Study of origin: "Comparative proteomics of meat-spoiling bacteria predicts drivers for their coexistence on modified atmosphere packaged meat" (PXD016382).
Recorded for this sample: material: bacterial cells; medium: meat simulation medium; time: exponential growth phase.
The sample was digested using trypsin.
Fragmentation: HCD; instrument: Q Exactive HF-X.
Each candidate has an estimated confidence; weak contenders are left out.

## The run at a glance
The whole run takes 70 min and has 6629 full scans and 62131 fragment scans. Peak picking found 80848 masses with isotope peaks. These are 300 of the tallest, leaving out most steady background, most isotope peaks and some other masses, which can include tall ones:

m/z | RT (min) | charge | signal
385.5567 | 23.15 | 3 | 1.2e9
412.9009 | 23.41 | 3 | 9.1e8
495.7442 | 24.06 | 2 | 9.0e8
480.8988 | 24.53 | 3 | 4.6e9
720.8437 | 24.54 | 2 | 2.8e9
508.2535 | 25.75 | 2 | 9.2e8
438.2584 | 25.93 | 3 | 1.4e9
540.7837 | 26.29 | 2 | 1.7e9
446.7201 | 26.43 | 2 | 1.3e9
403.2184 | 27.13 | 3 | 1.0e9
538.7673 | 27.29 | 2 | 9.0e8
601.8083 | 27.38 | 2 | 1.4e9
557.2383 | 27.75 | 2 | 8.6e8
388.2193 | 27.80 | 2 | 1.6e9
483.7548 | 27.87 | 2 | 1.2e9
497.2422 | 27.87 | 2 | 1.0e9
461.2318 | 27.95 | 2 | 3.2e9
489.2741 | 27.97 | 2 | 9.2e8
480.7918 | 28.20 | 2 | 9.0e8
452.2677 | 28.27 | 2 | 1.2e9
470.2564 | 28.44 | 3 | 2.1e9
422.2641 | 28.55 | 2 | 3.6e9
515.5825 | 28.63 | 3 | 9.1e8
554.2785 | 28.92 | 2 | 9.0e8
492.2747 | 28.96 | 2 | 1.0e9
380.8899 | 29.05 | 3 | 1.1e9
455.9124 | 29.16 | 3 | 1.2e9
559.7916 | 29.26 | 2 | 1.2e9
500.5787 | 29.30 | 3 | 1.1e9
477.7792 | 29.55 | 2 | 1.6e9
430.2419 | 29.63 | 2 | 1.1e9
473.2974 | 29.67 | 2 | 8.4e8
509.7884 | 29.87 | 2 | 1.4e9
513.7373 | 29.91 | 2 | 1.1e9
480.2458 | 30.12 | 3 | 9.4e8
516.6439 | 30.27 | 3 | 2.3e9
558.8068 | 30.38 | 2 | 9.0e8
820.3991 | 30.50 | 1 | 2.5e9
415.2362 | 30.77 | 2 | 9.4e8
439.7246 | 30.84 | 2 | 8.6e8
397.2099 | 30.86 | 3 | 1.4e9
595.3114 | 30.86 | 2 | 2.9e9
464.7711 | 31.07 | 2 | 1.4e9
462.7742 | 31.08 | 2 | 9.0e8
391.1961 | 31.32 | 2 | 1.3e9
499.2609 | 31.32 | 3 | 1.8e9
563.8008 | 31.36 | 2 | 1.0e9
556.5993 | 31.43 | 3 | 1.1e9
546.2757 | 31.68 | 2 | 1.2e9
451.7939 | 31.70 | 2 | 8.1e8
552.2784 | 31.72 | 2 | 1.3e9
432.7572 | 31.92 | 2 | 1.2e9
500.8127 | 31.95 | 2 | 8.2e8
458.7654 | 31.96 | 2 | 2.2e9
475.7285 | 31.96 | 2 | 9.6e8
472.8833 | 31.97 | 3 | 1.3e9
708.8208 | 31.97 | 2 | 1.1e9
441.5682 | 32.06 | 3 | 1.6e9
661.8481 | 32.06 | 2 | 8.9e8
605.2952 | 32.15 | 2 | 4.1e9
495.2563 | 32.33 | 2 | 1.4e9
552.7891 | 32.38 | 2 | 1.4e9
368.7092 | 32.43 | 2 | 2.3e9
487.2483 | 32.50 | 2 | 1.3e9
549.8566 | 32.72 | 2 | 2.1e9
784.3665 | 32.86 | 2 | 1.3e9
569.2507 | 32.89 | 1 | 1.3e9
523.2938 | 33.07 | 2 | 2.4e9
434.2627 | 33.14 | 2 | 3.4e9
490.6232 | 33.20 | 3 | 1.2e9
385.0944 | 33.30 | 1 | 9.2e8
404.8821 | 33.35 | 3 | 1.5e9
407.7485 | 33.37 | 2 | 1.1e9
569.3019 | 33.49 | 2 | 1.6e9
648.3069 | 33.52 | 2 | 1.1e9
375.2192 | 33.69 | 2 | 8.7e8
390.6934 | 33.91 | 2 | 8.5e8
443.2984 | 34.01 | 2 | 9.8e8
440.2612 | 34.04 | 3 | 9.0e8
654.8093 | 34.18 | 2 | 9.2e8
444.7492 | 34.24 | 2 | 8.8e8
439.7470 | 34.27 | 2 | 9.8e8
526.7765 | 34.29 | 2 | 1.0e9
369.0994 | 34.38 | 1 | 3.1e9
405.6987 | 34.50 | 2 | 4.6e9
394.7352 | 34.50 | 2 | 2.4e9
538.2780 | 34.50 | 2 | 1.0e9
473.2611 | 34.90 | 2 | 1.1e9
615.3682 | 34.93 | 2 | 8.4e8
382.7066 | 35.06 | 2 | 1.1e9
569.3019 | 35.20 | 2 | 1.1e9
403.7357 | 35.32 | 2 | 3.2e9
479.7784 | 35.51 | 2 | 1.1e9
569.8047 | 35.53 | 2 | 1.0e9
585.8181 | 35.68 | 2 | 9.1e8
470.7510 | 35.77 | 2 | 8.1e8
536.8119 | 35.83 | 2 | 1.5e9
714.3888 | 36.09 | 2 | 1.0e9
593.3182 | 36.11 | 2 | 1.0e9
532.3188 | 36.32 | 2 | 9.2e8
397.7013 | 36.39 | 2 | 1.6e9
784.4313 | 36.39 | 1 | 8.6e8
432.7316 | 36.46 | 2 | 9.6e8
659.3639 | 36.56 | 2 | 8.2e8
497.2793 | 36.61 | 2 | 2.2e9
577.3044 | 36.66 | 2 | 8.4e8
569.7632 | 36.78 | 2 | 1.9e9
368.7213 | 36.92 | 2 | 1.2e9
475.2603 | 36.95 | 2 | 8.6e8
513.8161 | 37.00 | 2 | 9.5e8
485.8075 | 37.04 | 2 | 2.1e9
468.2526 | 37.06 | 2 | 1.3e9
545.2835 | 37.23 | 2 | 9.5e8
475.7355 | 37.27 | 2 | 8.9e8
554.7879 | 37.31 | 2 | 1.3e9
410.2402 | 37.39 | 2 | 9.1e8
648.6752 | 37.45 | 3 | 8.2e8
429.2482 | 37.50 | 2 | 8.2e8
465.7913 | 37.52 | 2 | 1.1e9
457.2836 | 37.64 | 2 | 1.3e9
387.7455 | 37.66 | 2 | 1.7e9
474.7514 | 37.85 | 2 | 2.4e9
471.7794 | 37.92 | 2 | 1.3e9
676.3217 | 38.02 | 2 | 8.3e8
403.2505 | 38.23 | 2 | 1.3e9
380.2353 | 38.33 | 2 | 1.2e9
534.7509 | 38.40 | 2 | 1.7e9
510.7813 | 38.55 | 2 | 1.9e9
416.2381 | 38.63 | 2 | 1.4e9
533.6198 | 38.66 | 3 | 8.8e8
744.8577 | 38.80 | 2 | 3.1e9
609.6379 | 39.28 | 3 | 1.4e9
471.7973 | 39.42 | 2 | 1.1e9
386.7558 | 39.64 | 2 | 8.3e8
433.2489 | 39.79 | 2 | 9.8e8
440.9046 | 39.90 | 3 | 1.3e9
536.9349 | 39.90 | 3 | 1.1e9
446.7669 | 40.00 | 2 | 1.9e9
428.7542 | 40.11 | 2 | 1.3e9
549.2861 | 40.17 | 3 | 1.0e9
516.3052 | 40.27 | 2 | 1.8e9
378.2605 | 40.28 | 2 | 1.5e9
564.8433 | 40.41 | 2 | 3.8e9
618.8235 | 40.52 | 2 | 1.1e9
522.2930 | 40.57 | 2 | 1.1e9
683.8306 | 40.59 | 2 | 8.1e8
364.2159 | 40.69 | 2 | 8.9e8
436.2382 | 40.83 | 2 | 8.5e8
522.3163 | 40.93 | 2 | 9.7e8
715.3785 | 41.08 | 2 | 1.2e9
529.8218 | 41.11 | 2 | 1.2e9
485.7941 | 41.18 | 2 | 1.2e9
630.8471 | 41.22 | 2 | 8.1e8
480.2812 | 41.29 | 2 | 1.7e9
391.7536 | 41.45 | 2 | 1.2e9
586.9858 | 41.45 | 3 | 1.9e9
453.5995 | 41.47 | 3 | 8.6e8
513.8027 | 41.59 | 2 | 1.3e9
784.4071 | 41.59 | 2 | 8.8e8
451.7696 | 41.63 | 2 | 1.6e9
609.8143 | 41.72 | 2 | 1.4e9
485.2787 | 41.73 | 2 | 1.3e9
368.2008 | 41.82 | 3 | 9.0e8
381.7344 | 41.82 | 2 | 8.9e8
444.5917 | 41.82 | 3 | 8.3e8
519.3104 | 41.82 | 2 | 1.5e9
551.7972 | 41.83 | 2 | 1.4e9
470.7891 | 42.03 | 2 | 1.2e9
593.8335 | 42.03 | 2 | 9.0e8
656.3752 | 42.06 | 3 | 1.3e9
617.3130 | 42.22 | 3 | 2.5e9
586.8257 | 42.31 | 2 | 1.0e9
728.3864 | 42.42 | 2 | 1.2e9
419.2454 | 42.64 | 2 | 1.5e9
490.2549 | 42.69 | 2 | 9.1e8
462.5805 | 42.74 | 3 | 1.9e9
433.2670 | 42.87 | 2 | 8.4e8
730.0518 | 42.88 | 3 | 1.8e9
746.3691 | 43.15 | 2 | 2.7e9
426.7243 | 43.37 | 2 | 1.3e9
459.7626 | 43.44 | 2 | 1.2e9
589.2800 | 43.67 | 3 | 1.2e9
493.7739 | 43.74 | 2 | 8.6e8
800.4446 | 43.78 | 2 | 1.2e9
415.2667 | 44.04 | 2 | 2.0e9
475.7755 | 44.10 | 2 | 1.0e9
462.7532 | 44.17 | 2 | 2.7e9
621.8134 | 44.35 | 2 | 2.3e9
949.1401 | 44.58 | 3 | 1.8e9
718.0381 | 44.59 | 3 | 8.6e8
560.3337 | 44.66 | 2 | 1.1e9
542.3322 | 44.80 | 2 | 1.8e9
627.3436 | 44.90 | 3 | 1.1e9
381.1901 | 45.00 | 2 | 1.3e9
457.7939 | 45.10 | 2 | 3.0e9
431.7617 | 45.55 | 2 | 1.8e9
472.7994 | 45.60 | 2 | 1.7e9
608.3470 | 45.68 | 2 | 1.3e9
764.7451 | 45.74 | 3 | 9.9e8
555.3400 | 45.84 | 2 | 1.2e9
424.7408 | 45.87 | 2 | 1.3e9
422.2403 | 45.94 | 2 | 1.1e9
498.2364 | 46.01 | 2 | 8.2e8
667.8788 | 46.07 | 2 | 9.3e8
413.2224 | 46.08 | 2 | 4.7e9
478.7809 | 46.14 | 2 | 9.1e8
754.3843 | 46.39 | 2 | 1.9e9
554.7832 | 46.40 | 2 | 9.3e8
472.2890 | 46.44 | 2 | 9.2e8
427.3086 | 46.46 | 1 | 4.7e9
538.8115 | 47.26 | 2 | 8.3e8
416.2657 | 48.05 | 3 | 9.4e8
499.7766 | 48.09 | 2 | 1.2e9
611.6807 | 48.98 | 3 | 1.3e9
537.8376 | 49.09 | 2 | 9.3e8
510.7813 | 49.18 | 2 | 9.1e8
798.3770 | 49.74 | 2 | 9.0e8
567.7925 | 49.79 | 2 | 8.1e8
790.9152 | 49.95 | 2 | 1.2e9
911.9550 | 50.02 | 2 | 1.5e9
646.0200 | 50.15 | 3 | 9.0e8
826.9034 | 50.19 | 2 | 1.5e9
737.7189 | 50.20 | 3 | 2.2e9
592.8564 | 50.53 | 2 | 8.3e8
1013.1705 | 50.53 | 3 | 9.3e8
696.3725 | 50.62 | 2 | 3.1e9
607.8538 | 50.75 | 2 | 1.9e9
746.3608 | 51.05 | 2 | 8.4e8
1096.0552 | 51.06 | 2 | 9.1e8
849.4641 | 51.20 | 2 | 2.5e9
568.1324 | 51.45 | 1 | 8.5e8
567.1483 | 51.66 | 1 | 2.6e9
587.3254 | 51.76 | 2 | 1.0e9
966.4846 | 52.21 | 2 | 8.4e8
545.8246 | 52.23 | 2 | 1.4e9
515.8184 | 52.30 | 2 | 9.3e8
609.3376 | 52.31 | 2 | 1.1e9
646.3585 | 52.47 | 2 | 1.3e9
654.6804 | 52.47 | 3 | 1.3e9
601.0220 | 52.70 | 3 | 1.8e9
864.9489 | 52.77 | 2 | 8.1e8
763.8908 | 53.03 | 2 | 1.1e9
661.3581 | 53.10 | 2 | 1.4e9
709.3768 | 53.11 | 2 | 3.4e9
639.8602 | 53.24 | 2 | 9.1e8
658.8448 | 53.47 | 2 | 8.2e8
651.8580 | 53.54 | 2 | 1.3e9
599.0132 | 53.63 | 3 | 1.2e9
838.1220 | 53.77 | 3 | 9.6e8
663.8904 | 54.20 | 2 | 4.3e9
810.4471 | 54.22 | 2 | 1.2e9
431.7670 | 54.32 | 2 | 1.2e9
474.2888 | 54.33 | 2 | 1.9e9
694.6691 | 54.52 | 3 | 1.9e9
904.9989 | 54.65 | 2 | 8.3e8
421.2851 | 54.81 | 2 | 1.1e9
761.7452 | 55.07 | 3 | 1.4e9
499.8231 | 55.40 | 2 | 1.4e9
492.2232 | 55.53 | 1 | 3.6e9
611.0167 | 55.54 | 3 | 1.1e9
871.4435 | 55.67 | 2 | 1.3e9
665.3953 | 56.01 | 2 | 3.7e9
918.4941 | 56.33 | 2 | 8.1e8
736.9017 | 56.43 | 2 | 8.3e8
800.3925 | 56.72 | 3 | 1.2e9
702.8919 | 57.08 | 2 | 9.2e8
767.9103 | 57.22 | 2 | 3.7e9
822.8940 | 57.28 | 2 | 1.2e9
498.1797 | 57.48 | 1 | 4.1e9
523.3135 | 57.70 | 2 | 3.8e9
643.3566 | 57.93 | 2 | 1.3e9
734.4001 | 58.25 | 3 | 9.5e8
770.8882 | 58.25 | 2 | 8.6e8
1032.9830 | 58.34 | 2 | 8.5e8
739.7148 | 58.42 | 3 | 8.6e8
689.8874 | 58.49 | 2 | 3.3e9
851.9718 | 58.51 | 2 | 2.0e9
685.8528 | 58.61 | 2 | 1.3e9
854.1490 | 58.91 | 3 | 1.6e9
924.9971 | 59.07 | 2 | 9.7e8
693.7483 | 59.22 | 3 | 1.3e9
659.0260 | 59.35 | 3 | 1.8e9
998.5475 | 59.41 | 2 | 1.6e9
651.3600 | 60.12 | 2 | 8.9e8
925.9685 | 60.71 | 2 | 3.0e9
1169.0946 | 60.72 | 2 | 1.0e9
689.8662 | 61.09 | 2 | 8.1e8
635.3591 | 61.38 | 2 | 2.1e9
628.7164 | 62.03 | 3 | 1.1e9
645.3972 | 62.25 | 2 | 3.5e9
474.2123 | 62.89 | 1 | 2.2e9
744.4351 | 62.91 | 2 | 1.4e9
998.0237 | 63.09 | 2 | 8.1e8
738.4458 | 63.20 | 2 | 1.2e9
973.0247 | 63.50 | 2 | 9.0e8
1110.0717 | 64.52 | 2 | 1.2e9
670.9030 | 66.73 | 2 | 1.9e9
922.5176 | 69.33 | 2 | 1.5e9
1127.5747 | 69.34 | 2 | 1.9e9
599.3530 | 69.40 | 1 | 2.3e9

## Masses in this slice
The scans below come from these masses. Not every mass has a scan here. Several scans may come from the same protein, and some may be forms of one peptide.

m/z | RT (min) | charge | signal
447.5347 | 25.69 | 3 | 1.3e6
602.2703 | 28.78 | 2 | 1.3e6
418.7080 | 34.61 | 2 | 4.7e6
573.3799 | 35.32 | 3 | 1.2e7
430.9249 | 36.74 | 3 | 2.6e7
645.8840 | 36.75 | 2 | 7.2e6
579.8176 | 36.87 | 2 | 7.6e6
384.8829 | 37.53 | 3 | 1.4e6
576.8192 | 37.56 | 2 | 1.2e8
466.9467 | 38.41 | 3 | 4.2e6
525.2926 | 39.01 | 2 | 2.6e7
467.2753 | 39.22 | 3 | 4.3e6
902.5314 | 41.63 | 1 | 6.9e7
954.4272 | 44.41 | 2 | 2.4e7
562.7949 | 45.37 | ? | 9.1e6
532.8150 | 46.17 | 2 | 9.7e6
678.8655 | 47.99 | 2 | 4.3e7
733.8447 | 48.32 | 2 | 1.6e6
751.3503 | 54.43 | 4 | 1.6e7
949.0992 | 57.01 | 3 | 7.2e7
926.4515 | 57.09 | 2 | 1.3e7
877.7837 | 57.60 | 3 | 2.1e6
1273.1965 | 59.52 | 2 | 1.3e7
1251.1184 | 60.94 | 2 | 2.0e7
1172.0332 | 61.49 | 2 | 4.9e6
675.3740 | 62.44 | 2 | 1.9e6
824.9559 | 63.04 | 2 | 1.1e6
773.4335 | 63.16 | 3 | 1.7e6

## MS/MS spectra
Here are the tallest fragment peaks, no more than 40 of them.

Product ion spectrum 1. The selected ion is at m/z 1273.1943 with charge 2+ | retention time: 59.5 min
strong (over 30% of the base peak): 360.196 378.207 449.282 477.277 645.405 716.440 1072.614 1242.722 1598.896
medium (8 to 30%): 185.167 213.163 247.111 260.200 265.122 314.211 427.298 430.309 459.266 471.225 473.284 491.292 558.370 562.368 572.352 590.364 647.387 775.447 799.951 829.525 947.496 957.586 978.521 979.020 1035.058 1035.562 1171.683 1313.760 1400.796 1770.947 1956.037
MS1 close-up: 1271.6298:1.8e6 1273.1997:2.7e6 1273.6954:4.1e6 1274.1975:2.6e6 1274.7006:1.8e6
Peak labels:
y2 +IK: 260.200
y4 +GI: 430.309
y5 +Q: 558.370
y6 +S: 645.405
y7 +A: 716.440
y8 +L: 829.525
y9 +Q: 957.586
y10 +D: 1072.614
y11 +V: 1171.683
y12 +A: 1242.722
y13 +A: 1313.760
y14 +S: 1400.796
y16 +PT: 1598.896
y16(2+): 799.951
y18 +GD: 1770.947
y20 +GQ: 1956.037
y20(2+): 978.521
y21(2+) +I: 1035.058
b2 +YT: 265.122
b3 +L: 378.207
b4 +V: 477.277
b5 +I: 590.364
b6 +G: 647.387
b7 +Q: 775.447
b9 +GD: 947.496
b2-H2O: 247.111
b3-H2O: 360.196
b4-H2O: 459.266
b5-H2O: 572.352
a4: 449.282
a5: 562.368
internal LV-CO: 185.167
internal LV: 213.163
internal TLV: 314.211
internal TLVI: 427.298
y20(2+) isotope: 979.020
y21(2+) isotope: 1035.562
Best hit: YTLVIGQGDPTSAAVDQLASQGIIK
Reliability: near certain, 99%

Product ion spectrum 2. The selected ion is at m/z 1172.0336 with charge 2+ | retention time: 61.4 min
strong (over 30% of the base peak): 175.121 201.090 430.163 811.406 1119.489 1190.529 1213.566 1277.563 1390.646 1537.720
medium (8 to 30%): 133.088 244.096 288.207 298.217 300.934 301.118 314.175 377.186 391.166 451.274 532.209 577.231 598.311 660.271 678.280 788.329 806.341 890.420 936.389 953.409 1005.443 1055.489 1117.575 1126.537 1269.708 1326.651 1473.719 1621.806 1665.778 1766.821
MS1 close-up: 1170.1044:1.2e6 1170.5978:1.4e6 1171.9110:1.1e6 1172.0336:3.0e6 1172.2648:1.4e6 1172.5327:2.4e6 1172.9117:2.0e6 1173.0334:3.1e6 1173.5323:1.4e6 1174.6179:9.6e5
Peak labels:
y1 +R: 175.121
y2 +I: 288.207
y3 +Y: 451.274
y4 +M(ox): 598.311
y6 +YE: 890.420
y7 +D: 1005.443
y8 +N: 1119.489
y9 +A: 1190.529
y10 +S: 1277.563
y11 +L: 1390.646
y12 +F: 1537.720
y13 +Q: 1665.778
y14 +T: 1766.821
b3 +DAN: 301.118
b4 +E: 430.163
b5 +F: 577.231
b6 +T: 678.280
b7 +Q: 806.341
b8 +F: 953.409
y8-CH4SO: 1055.489
y9-CH4SO: 1126.537
y10-CH4SO: 1213.566
y11-CH4SO: 1326.651
y12-CH4SO: 1473.719
b6-H2O: 660.271
b7-H2O: 788.329
b8-NH3: 936.389
internal NE: 244.096
internal FTQ: 377.186
internal NEF: 391.166
Best hit: DANEFTQFLSANDYEM(ox)YIR
Reliability: near certain, 99%

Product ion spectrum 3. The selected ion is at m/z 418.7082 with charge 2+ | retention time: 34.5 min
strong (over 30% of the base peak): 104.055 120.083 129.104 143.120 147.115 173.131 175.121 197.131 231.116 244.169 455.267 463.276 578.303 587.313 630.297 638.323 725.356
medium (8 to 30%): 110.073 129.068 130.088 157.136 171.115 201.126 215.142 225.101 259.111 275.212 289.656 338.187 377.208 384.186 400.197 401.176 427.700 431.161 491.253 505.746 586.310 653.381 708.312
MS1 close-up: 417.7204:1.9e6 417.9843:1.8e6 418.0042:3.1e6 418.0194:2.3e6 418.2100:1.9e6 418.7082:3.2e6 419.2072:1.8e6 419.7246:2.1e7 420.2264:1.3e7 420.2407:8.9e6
Peak labels:
y1 +K: 147.115
y2 +K: 275.212
y4 +GM: 463.276
y5 +D: 578.303
y5(2+): 289.656
b2 +(pyro)-QF: 259.111
b4 +DG: 431.161
y1-H2O: 129.104
y1-NH3: 130.088
a2: 231.116
imm M: 104.055
imm F: 120.083
Best hit: (pyro)-QFDGMKK
Reliability: near certain, 99%

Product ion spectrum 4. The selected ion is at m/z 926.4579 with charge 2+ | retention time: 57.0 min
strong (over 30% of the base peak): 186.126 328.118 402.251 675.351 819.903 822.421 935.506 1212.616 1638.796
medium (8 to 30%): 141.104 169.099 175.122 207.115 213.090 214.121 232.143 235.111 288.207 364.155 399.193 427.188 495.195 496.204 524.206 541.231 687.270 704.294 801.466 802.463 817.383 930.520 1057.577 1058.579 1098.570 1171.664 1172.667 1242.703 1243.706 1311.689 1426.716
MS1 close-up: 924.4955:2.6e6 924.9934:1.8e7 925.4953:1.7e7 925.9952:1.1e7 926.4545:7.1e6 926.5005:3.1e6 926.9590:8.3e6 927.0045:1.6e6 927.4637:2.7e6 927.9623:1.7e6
Peak labels:
y1 +R: 175.122
y2 +G: 232.143
y4 +GL: 402.251
y7 +GTD: 675.351
y8 +F: 822.421
y9 +I: 935.506
y10 +Y: 1098.570
y11 +N: 1212.616
y12 +V: 1311.689
y13 +D: 1426.716
y15 +PD: 1638.796
y15(2+): 819.903
b2 +NV: 214.121
b5 +PDD: 541.231
b5-NH3: 524.206
a2: 186.126
internal PD: 213.090
internal PDD: 328.118
internal VPDD: 427.188
internal PDDVNY: 704.294
Best hit: NVPDDVNYIFGTDGLGR
Reliability: near certain, 99%

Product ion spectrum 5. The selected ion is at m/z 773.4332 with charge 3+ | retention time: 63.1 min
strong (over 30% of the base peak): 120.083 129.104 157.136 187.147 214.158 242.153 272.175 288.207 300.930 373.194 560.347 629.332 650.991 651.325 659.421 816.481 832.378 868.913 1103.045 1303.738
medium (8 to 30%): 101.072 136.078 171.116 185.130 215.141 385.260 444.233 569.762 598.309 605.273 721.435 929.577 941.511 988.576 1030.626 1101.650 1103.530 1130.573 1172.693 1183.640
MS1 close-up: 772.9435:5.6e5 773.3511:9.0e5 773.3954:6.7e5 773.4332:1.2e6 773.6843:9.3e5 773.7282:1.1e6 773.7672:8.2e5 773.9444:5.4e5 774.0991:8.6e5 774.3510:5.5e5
Peak labels:
y5: 560.347
y6 +V: 659.421
y9 +SEL: 988.576
b2 +AI: 185.130
b9: 941.511
b11 +LE: 1183.640
y1-H2O: 129.104
a2: 157.136
imm Q: 101.072
imm F: 120.083
Best hit: AILDEKGDVLEFSELVTAIQK
Reliability: very likely, 90%

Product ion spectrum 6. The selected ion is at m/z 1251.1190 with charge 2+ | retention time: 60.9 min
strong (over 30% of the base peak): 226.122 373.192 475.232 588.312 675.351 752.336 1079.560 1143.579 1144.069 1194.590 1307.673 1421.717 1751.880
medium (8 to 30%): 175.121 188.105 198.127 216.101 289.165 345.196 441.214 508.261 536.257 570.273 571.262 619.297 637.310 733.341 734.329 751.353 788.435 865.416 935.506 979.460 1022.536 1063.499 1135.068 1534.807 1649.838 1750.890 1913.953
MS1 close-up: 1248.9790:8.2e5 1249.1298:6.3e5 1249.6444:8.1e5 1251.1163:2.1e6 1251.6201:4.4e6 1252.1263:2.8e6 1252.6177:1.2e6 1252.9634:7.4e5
Peak labels:
y1 +R: 175.121
y2 +N: 289.165
y4 +GE: 475.232
y5 +L: 588.312
y6 +S: 675.351
y7 +I: 788.435
y8 +F: 935.506
y9 +S: 1022.536
y10 +G: 1079.560
y11 +D: 1194.590
y12 +I: 1307.673
y13 +N: 1421.717
y14 +L: 1534.807
y15 +D: 1649.838
y16 +T: 1750.890
y17 +Y: 1913.953
y20(2+) +PQF: 1143.579
b2 +NT: 216.101
b4 +PQ: 441.214
b6 +FY: 751.353
y20-NH3(2+): 1135.068
b5-H2O: 570.273
b5-NH3: 571.262
b6-H2O: 733.341
b6-NH3: 734.329
b9-NH3: 1063.499
a2: 188.105
internal PQ-CO: 198.127
internal PQ: 226.122
internal PQF: 373.192
internal PQFY: 536.257
internal PQFYT: 637.310
internal PQFYTD: 752.336
y16 isotope: 1751.880
Best hit: NTPQFYTDLNIDGSFISLGENR
Reliability: near certain, 99%

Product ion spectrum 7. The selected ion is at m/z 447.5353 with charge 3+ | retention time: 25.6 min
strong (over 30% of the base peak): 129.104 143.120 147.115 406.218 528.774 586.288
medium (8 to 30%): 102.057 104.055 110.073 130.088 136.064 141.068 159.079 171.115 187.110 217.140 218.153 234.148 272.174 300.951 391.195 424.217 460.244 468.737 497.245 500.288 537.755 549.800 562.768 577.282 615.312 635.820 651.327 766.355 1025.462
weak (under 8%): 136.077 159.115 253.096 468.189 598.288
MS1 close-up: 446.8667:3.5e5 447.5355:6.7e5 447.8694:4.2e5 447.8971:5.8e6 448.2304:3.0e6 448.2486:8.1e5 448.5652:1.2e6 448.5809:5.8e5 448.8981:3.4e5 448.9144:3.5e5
Peak labels:
y2 +PR: 272.174
y4 +EV: 500.288
y5 +D: 615.312
b4: 468.189
y5-NH3: 598.288
imm H: 110.073
Best hit: HSNEEEDEVPR
Reliability: likely, 70%

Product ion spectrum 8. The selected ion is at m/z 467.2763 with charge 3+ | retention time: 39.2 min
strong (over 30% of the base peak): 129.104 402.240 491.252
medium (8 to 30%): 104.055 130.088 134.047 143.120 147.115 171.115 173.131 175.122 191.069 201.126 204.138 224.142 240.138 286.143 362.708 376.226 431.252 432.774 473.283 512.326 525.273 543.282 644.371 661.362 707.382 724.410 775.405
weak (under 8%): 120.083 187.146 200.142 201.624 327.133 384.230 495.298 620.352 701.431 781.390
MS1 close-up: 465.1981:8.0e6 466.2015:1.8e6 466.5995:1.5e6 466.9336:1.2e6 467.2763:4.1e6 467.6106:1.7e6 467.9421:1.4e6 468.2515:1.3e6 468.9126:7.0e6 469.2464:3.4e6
Peak labels:
y1 +K: 147.115
y4 +GTA: 376.226
y5 +N(deam): 491.252
y7 +GL: 661.362
y8 +N: 775.405
b5: 512.326
y1-H2O: 129.104
y1-NH3: 130.088
y2-H2O: 200.142
y2-NH3: 201.126
b5-NH3: 495.298
internal GLN(deam): 286.143
internal GVNI: 384.230
Best hit: IKGVNINGLN(deam)GTAK
Reliability: very likely, 90%

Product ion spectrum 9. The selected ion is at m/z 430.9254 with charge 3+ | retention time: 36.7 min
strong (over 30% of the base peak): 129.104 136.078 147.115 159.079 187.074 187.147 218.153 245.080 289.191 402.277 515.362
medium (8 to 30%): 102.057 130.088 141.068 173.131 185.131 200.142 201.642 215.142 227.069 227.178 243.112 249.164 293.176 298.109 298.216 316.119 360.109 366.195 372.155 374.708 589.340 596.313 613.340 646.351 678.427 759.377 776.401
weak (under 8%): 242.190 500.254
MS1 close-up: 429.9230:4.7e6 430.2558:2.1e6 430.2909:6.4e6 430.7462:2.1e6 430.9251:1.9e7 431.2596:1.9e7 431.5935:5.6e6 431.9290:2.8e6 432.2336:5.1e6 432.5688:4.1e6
Peak labels:
y1 +K: 147.115
y2 +A: 218.153
y3 +A: 289.191
y4 +L: 402.277
y4(2+): 201.642
y5 +I: 515.362
y6 +Y: 678.427
y10(2+): 589.340
b2 +LK: 242.190
b5 +NQE: 613.340
b6 +Y: 776.401
y1-H2O: 129.104
y1-NH3: 130.088
y2-H2O: 200.142
b5-NH3: 596.313
b6-NH3: 759.377
internal LA: 185.131
internal IL: 227.178
internal NQ: 243.112
internal ILA: 298.216
internal NQE: 372.155
internal KNQE: 500.254
imm E: 102.057
imm Y: 136.078
Best hit: LKNQEYILAAK
Reliability: near certain, 99%

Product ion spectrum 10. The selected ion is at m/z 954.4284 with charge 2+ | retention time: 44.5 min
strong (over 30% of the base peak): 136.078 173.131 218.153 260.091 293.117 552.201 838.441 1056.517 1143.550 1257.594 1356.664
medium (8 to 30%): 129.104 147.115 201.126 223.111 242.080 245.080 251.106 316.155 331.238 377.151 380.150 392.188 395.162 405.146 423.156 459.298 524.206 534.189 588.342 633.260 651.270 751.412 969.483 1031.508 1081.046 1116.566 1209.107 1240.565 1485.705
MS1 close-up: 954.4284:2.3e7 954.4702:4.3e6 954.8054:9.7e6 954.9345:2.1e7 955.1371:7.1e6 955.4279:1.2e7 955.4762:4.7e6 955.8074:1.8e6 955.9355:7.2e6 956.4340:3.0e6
Peak labels:
y1 +K: 147.115
y2 +A: 218.153
y3 +I: 331.238
y4 +Q: 459.298
y5 +E: 588.342
y6 +Y: 751.412
y7 +S: 838.441
y8 +M: 969.483
y9 +S: 1056.517
y10 +S: 1143.550
y11 +N: 1257.594
y12 +V: 1356.664
y13 +E: 1485.705
b3 +DGS: 260.091
b4 +Y: 423.156
b5 +E: 552.201
b6 +V: 651.270
y1-H2O: 129.104
y2-NH3: 201.126
y11-NH3: 1240.565
b3-H2O: 242.080
b4-H2O: 405.146
b5-H2O: 534.189
b6-H2O: 633.260
a4: 395.162
a5: 524.206
internal SY-CO: 223.111
internal SY: 251.106
internal YE: 293.117
internal SYE: 380.150
internal YEV: 392.188
imm Y: 136.078
Best hit: DGSYEVNSSMSYEQIAK
Reliability: very likely, 90%

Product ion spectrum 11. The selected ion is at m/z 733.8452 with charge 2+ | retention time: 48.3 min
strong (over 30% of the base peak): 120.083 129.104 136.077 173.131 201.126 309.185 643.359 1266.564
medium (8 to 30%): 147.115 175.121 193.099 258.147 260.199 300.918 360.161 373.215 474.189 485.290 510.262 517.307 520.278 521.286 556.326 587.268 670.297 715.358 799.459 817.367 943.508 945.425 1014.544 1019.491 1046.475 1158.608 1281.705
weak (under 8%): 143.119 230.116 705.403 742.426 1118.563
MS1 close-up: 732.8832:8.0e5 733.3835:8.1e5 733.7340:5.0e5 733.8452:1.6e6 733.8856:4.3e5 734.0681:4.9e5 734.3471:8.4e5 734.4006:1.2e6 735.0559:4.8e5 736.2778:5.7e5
Peak labels:
y1 +K: 147.115
y4 +TFD: 510.262
y5 +C(cam): 670.297
y6 +F: 817.367
y7 +Q: 945.425
y8 +T: 1046.475
y10 +GY: 1266.564
b2 +SI: 201.126
b3 +G: 258.147
y1-H2O: 129.104
a2: 173.131
internal TQ: 230.116
imm F: 120.083
imm Y: 136.077
Best hit: SIGYTQFC(cam)TFDK
Reliability: near certain, 99%

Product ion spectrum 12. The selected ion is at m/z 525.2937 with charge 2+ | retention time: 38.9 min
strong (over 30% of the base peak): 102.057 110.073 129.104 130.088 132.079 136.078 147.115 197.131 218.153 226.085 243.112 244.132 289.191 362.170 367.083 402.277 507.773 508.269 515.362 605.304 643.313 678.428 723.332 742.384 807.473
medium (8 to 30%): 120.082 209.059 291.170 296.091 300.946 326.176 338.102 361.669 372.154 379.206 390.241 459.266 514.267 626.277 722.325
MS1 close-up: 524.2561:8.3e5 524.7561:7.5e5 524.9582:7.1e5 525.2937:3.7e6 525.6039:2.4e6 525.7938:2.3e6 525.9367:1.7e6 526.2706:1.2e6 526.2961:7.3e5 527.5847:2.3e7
Relative to scan 9, the neutral mass is about 241.18 Da lighter. Shared peaks include that scan's y1, y2, y3, y4, y5 and y6. Shifted by that mass: that scan's b5 to 372.154 (b3 here).
Peak labels:
y1 +K: 147.115
y2 +A: 218.153
y3 +A: 289.191
y4 +L: 402.277
y5 +I: 515.362
y6 +Y: 678.428
y7 +E: 807.473
b2 +NQ: 243.112
b3 +E: 372.154
y1-H2O: 129.104
y1-NH3: 130.088
y8-H2O(2+): 459.266
b2-NH3: 226.085
internal YIL: 390.241
imm E: 102.057
imm Y: 136.078
Best hit: NQEYILAAK
Reliability: near certain, 99%

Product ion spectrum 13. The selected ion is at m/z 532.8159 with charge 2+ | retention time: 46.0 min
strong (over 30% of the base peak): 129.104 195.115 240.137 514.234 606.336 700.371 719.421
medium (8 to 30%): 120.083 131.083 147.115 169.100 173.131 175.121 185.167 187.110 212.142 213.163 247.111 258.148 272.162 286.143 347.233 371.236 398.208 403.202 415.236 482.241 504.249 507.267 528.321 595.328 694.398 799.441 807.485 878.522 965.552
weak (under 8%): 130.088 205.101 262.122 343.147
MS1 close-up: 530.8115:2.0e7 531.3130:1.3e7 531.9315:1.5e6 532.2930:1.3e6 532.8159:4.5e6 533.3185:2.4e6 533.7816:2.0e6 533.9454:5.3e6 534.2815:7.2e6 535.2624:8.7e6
Peak labels:
y1 +R: 175.121
y4 +SGY: 482.241
y5 +L: 595.328
y6 +V: 694.398
y7 +L: 807.485
y8 +A: 878.522
y9 +S: 965.552
b2 +VS: 187.110
b3 +A: 258.148
b4 +L: 371.236
b2-H2O: 169.100
b3-H2O: 240.137
internal SAL: 272.162
Best hit: VSALVLSGYR
Reliability: near certain, 99%

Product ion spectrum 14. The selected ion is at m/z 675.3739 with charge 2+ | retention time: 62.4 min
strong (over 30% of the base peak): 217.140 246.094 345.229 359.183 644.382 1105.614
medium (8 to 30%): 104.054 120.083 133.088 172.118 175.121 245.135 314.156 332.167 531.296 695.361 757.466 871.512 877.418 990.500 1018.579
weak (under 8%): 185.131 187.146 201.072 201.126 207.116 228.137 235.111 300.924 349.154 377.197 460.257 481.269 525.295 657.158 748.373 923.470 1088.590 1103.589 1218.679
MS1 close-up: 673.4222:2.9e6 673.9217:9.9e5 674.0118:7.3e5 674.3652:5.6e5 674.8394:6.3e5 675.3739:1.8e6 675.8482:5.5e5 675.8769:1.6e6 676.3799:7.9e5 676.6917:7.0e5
Peak labels:
y1 +R: 175.121
y3 +GL: 345.229
y4 +D: 460.257
y5 +A: 531.296
y6 +L: 644.382
y7 +L: 757.466
y8 +N: 871.512
y9 +F: 1018.579
y10 +S: 1105.614
b2 +MI: 245.135
b3 +S: 332.167
y10-NH3: 1088.590
b3-H2O: 314.156
a2: 217.140
internal LA: 185.131
internal IS: 201.126
internal SF-CO: 207.116
internal NL: 228.137
internal SF: 235.111
internal SFN: 349.154
imm M: 104.054
imm F: 120.083
Best hit: MISFNLLADGLR
Reliability: near certain, 99%

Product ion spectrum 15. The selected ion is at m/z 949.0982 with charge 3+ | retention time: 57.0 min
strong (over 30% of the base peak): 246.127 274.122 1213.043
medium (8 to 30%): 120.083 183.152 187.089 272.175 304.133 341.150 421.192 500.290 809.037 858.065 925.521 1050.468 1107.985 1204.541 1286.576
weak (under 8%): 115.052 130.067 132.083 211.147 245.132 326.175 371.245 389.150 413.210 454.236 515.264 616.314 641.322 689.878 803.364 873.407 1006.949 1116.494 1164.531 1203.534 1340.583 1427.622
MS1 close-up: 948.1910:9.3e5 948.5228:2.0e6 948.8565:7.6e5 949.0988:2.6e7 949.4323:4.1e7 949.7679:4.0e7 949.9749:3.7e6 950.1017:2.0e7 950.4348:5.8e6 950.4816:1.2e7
Peak labels:
y2 +PR: 272.175
y3 +V: 371.245
y4 +E: 500.290
y7 +EED: 873.407
y9 +NE: 1116.494
y10 +S: 1203.534
y11 +H: 1340.583
y12 +S: 1427.622
y17(2+): 1006.949
y18(2+) +S: 1050.468
y19(2+) +D: 1107.985
y20(2+) +I: 1164.531
y21(2+) +P: 1213.043
y21(3+): 809.037
y22(2+) +F: 1286.576
y22(3+): 858.065
b2 +SW: 274.122
b3 +F: 421.192
y21-NH3(2+): 1204.541
a2: 246.127
internal PI-CO: 183.152
internal PI: 211.147
internal FP: 245.132
internal PID: 326.175
internal PIDS: 413.210
internal PIDSID: 641.322
imm F: 120.083
Best hit: SWFPIDSIDEEVSHSNEEEDEVPR
Reliability: near certain, 99%

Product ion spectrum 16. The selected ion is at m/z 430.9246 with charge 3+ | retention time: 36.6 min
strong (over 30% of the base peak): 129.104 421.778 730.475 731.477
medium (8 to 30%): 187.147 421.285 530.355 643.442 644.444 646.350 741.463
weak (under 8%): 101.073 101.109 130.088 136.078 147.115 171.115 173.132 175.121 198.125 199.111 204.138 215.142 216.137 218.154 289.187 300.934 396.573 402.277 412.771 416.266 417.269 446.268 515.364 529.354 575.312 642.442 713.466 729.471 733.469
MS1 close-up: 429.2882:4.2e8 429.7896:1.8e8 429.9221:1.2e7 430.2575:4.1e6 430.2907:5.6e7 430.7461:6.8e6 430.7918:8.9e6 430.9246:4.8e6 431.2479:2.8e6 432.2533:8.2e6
Same precursor as scan 9 and at about the same time. Shared peaks include scan 9's y1, y2, y3, y4 and y5.
Peak labels:
y1 +K: 147.115
y2 +A: 218.154
y3 +A: 289.187
y4 +L: 402.277
y5 +I: 515.364
y1-H2O: 129.104
y1-NH3: 130.088
imm Q: 101.073
imm K: 101.109
imm Y: 136.078
Best hit: LKNQEYILAAK
Reliability: very likely, 90%

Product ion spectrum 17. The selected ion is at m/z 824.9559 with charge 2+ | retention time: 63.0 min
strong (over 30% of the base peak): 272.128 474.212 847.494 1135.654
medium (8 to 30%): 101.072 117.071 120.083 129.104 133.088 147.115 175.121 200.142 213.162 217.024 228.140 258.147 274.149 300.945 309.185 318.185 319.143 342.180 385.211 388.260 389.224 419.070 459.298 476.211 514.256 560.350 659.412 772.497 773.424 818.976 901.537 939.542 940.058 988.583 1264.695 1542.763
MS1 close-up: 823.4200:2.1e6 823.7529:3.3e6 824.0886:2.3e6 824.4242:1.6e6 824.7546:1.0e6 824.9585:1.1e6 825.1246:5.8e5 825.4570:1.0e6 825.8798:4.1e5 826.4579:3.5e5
Relative to scan 5, the neutral mass is about 669.38 Da lighter. Recurring here: scan 5's y5, y6 and y9. Shifted by that mass: scan 5's b9 to 272.128 (b3 here), b11 to 514.256 (b5 here).
Peak labels:
y1 +K: 147.115
y3 +IQ: 388.260
y4 +A: 459.298
y5 +T: 560.350
y6 +V: 659.412
y7 +L: 772.497
y8 +E: 901.537
y9 +S: 988.583
y10 +F: 1135.654
y11 +E: 1264.695
b3 +GDV: 272.128
b4 +L: 385.211
b5 +E: 514.256
y1-H2O: 129.104
y2-NH3: 258.147
imm Q: 101.072
imm F: 120.083
Best hit: GDVLEFSELVTAIQK
Reliability: near certain, 99%

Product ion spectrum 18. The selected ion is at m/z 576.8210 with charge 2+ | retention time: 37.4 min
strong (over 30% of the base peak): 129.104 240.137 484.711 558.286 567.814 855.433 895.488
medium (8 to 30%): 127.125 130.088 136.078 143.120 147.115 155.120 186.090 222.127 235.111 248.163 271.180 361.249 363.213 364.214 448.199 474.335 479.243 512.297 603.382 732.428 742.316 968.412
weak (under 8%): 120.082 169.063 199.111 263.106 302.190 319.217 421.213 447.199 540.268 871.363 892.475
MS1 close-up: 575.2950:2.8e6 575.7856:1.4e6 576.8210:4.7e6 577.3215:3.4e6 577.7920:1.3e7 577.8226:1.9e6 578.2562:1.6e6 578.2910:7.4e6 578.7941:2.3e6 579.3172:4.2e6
Peak labels:
y1 +K: 147.115
y2 +T: 248.163
y3 +L: 361.249
y4 +L: 474.335
y5 +E: 603.382
y5(2+): 302.190
y6 +E: 732.428
y7 +Y: 895.488
y8(2+) +K: 512.297
b3 +EKY: 421.213
y1-H2O: 129.104
y1-NH3: 130.088
b2-H2O: 240.137
p-H2O(2+): 567.814
imm Y: 136.078
Best hit: EKYEELLTK
Reliability: near certain, 99%

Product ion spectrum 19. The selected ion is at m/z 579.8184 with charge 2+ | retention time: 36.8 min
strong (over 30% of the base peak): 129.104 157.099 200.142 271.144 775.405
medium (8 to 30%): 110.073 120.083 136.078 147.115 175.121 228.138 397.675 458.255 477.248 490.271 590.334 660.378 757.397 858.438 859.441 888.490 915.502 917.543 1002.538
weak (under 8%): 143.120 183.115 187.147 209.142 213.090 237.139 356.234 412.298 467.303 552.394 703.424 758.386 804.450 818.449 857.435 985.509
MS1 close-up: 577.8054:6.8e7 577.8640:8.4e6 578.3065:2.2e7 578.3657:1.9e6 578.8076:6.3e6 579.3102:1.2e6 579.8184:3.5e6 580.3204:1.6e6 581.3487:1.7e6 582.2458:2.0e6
Against scan 8, the neutral mass is about 241.18 Da lighter. The peaks in common include scan 8's y1 and y8. Shifted by that mass: that scan's b5 to 271.144 (b3 here).
Peak labels:
y1 +K: 147.115
y5: 490.271
y7 +GL: 660.378
y8 +N(deam): 775.405
y9 +I: 888.490
y10 +N: 1002.538
b2 +GV: 157.099
b3 +N: 271.144
y2-H2O: 200.142
y8-H2O: 757.397
y8-NH3: 758.386
y10-NH3: 985.509
a2: 129.104
internal NI: 228.138
Best hit: GVNIN(deam)GLNGTAK
Reliability: near certain, 99%

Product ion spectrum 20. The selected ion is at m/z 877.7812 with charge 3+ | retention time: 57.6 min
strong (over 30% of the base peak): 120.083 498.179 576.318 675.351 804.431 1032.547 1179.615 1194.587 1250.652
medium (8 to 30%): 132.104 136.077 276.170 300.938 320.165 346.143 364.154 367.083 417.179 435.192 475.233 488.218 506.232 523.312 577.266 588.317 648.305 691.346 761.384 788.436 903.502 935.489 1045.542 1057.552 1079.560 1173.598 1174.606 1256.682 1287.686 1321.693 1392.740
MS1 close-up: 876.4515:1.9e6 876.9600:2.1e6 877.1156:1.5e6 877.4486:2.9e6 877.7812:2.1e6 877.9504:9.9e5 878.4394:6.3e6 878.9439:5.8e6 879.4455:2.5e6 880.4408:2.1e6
Peak labels:
y4: 475.233
y5 +L: 588.317
y6 +S: 675.351
y7 +I: 788.436
y10 +GSF: 1079.560
y11 +D: 1194.587
imm F: 120.083
imm Y: 136.077
Best hit: KNTPQFYTDLNIDGSFISLGENR picked at isotope +2
Reliability: likely, 75%
Lower-ranked matches: KNTPQFYTDLN(deam)IDGSFISLGENR picked at isotope +1, long shot, 5%; KN(deam)TPQFYTDLNIDGSFISLGENR picked at isotope +1, long shot, 5%
The extra dalton could be deamidation or an isotope peak.

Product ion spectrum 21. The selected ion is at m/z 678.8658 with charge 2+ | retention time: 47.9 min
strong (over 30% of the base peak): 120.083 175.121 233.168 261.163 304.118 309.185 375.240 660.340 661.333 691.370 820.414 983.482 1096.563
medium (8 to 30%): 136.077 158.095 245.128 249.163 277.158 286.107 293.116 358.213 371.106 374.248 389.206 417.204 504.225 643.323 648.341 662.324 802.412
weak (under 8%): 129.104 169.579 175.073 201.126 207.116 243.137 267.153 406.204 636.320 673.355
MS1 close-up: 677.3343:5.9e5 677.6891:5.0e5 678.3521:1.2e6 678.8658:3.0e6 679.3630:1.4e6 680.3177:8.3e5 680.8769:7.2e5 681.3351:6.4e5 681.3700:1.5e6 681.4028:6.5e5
Peak labels:
y7: 691.370
y8 +E: 820.414
y9 +Y: 983.482
y10 +L: 1096.563
b2 +LF: 261.163
b3 +L: 374.248
y1-H2O: 129.104
y2-NH3: 201.126
y4-NH3: 389.206
y7-H2O: 673.355
b5-H2O: 648.341
a2: 233.168
internal LY-CO: 249.163
internal LY: 277.158
internal YE: 293.116
internal LYE: 406.204
imm F: 120.083
imm Y: 136.077
Best hit: LFLYEPSTSTAK
Reliability: very likely, 90%

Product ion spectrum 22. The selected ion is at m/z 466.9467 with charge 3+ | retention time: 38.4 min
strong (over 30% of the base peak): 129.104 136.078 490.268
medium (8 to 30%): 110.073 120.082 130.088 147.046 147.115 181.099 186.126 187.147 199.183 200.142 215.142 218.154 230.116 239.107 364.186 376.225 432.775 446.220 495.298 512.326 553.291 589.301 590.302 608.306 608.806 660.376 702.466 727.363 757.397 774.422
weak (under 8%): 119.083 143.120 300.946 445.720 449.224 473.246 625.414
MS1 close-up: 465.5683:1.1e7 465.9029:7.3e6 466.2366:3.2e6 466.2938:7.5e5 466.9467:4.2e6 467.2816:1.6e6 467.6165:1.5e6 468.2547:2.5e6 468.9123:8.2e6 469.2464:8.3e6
Compared with scan 8, this peptide measures about 0.99 Da lighter. Shared peaks include that scan's b5, y1 and y4. Moved by the same mass: that scan's y5 to 490.268, y7 to 660.376, y8 to 774.422.
Peak labels:
y1 +K: 147.115
y2 +A: 218.154
y4 +GT: 376.225
y5 +N: 490.268
y7 +GL: 660.376
y8 +N: 774.422
b5: 512.326
b6 +I: 625.414
y1-H2O: 129.104
y1-NH3: 130.088
y2-H2O: 200.142
y5-NH3: 473.246
y8-NH3: 757.397
b5-NH3: 495.298
internal GTA: 230.116
Best hit: IKGVNINGLNGTAK
Reliability: near certain, 99%

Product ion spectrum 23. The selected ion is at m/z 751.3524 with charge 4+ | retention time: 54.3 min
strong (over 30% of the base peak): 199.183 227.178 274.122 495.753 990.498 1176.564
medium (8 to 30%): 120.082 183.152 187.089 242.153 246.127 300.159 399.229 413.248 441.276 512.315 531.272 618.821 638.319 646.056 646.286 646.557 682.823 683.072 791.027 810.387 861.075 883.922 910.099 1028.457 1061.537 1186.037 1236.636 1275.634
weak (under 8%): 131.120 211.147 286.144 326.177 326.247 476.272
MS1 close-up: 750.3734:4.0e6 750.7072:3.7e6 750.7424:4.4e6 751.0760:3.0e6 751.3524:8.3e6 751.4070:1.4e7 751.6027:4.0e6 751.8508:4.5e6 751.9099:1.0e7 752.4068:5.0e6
Peak labels:
y17(2+): 1028.457
y20(2+) +DSI: 1186.037
y20(3+): 791.027
y22(3+) +PI: 861.075
y22(4+): 646.056
y23(3+) +F: 910.099
y23(4+): 682.823
b2 +SW: 274.122
a2: 246.127
internal PID: 326.177
imm F: 120.082
y23(4+) isotope: 683.072
Best hit: SWFPIDSIDEEVSHSNEEEDEVPRR picked at isotope +1
Reliability: toss-up, 60%

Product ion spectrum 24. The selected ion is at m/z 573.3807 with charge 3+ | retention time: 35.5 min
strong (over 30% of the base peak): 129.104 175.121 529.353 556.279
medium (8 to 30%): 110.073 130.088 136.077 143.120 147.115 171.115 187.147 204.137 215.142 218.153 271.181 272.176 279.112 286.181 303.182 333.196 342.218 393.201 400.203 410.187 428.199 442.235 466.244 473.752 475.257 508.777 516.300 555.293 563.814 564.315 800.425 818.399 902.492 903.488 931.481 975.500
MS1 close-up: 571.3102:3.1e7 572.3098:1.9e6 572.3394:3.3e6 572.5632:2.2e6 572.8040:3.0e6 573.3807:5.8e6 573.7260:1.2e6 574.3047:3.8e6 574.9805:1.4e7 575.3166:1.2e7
Peak labels: no ion series assigned
Best hit: unassigned

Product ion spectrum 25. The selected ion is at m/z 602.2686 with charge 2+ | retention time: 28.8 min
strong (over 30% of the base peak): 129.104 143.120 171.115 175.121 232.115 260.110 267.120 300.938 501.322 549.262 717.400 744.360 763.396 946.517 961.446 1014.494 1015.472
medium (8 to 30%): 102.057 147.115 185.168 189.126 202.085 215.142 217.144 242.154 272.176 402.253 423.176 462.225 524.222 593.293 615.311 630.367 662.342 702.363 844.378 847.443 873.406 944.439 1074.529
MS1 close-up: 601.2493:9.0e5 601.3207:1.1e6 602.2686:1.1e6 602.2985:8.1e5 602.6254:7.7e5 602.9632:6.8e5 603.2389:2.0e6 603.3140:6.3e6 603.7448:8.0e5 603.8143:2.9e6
Peak labels:
y1 +R: 175.121
y2 +P: 272.176
y5 +DEV: 615.311
y6 +E: 744.360
y7 +E: 873.406
b2 +SN: 202.085
imm E: 102.057
Best hit: SNEEEDEVPR
Reliability: very likely, 90%

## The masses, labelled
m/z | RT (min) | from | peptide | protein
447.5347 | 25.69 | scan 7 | HSNEEEDEVPR (uncertain) | rpoE, if the peptide is right
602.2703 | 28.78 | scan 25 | SNEEEDEVPR | rpoE
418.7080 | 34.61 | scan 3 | (pyro)-QFDGMKK | rpoE
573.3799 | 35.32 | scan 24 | unassigned | -
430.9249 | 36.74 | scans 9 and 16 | LKNQEYILAAK | ABC transporter permease (A0AAW9K214)
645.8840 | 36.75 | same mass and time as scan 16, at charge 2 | LKNQEYILAAK | ABC transporter permease (A0AAW9K214)
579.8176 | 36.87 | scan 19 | GVNIN(deam)GLNGTAK | ABC transporter permease (A0AAW9K214)
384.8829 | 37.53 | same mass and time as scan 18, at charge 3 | EKYEELLTK | Uncharacterized protein (A0AAW9JXA3)
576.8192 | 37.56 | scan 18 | EKYEELLTK | Uncharacterized protein (A0AAW9JXA3)
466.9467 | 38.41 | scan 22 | IKGVNINGLNGTAK | ABC transporter permease (A0AAW9K214)
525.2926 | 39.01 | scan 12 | NQEYILAAK | ABC transporter permease (A0AAW9K214)
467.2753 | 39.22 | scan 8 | IKGVNINGLN(deam)GTAK | ABC transporter permease (A0AAW9K214)
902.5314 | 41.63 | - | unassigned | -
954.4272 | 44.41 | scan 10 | DGSYEVNSSMSYEQIAK | Uncharacterized protein (A0AAW9JXA3)
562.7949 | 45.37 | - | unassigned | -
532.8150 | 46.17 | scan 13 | VSALVLSGYR | Uncharacterized protein (A0AAW9JXA3)
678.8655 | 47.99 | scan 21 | LFLYEPSTSTAK | Uncharacterized protein (A0AAW9JXA3)
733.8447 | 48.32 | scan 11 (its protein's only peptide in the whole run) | SIGYTQFC(cam)TFDK | Histidinol-phosphatase (A0AAW9K430) (rests on one peptide)
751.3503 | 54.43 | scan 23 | SWFPIDSIDEEVSHSNEEEDEVPRR picked at isotope +1 (uncertain) | rpoE, if the peptide is right
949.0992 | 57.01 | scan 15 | SWFPIDSIDEEVSHSNEEEDEVPR | rpoE
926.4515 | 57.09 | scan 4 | NVPDDVNYIFGTDGLGR | ABC transporter permease (A0AAW9K214)
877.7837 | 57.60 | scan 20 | KNTPQFYTDLNIDGSFISLGENR picked at isotope +2 (uncertain) | rpoE
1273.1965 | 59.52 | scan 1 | YTLVIGQGDPTSAAVDQLASQGIIK | Uncharacterized protein (A0AAW9JXA3)
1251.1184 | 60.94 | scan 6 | NTPQFYTDLNIDGSFISLGENR | rpoE
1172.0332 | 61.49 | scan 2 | DANEFTQFLSANDYEM(ox)YIR | Uncharacterized protein (A0AAW9JXA3)
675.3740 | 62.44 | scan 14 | MISFNLLADGLR | ABC transporter permease (A0AAW9K214)
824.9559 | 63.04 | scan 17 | GDVLEFSELVTAIQK | rpoE
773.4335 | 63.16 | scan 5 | AILDEKGDVLEFSELVTAIQK | rpoE

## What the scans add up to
- Scans 1, 2, 10, 13, 18 and 21: 6 peptides of Uncharacterized protein (RAK27_06285, A0AAW9JXA3). These scans cover residues 15-36, 56-64 and 123-183 of its 188 residues.
- Scans 3, 5, 6, 15, 17, 20 and 25: 7 peptides of Probable DNA-directed RNA polymerase subunit delta (rpoE, A0AAW9JTI0). These scans cover residues 5-11, 22-42, 53-75 and 80-103 of its 204 residues. Scans 7 and 23 may belong here too.
- Scans 4, 8, 9, 12, 14, 16, 19 and 22: 6 peptides of ABC transporter permease (RAK27_07310, A0AAW9K214). These scans cover residues 76-89, 104-120, 219-229 and 312-323 of its 332 residues.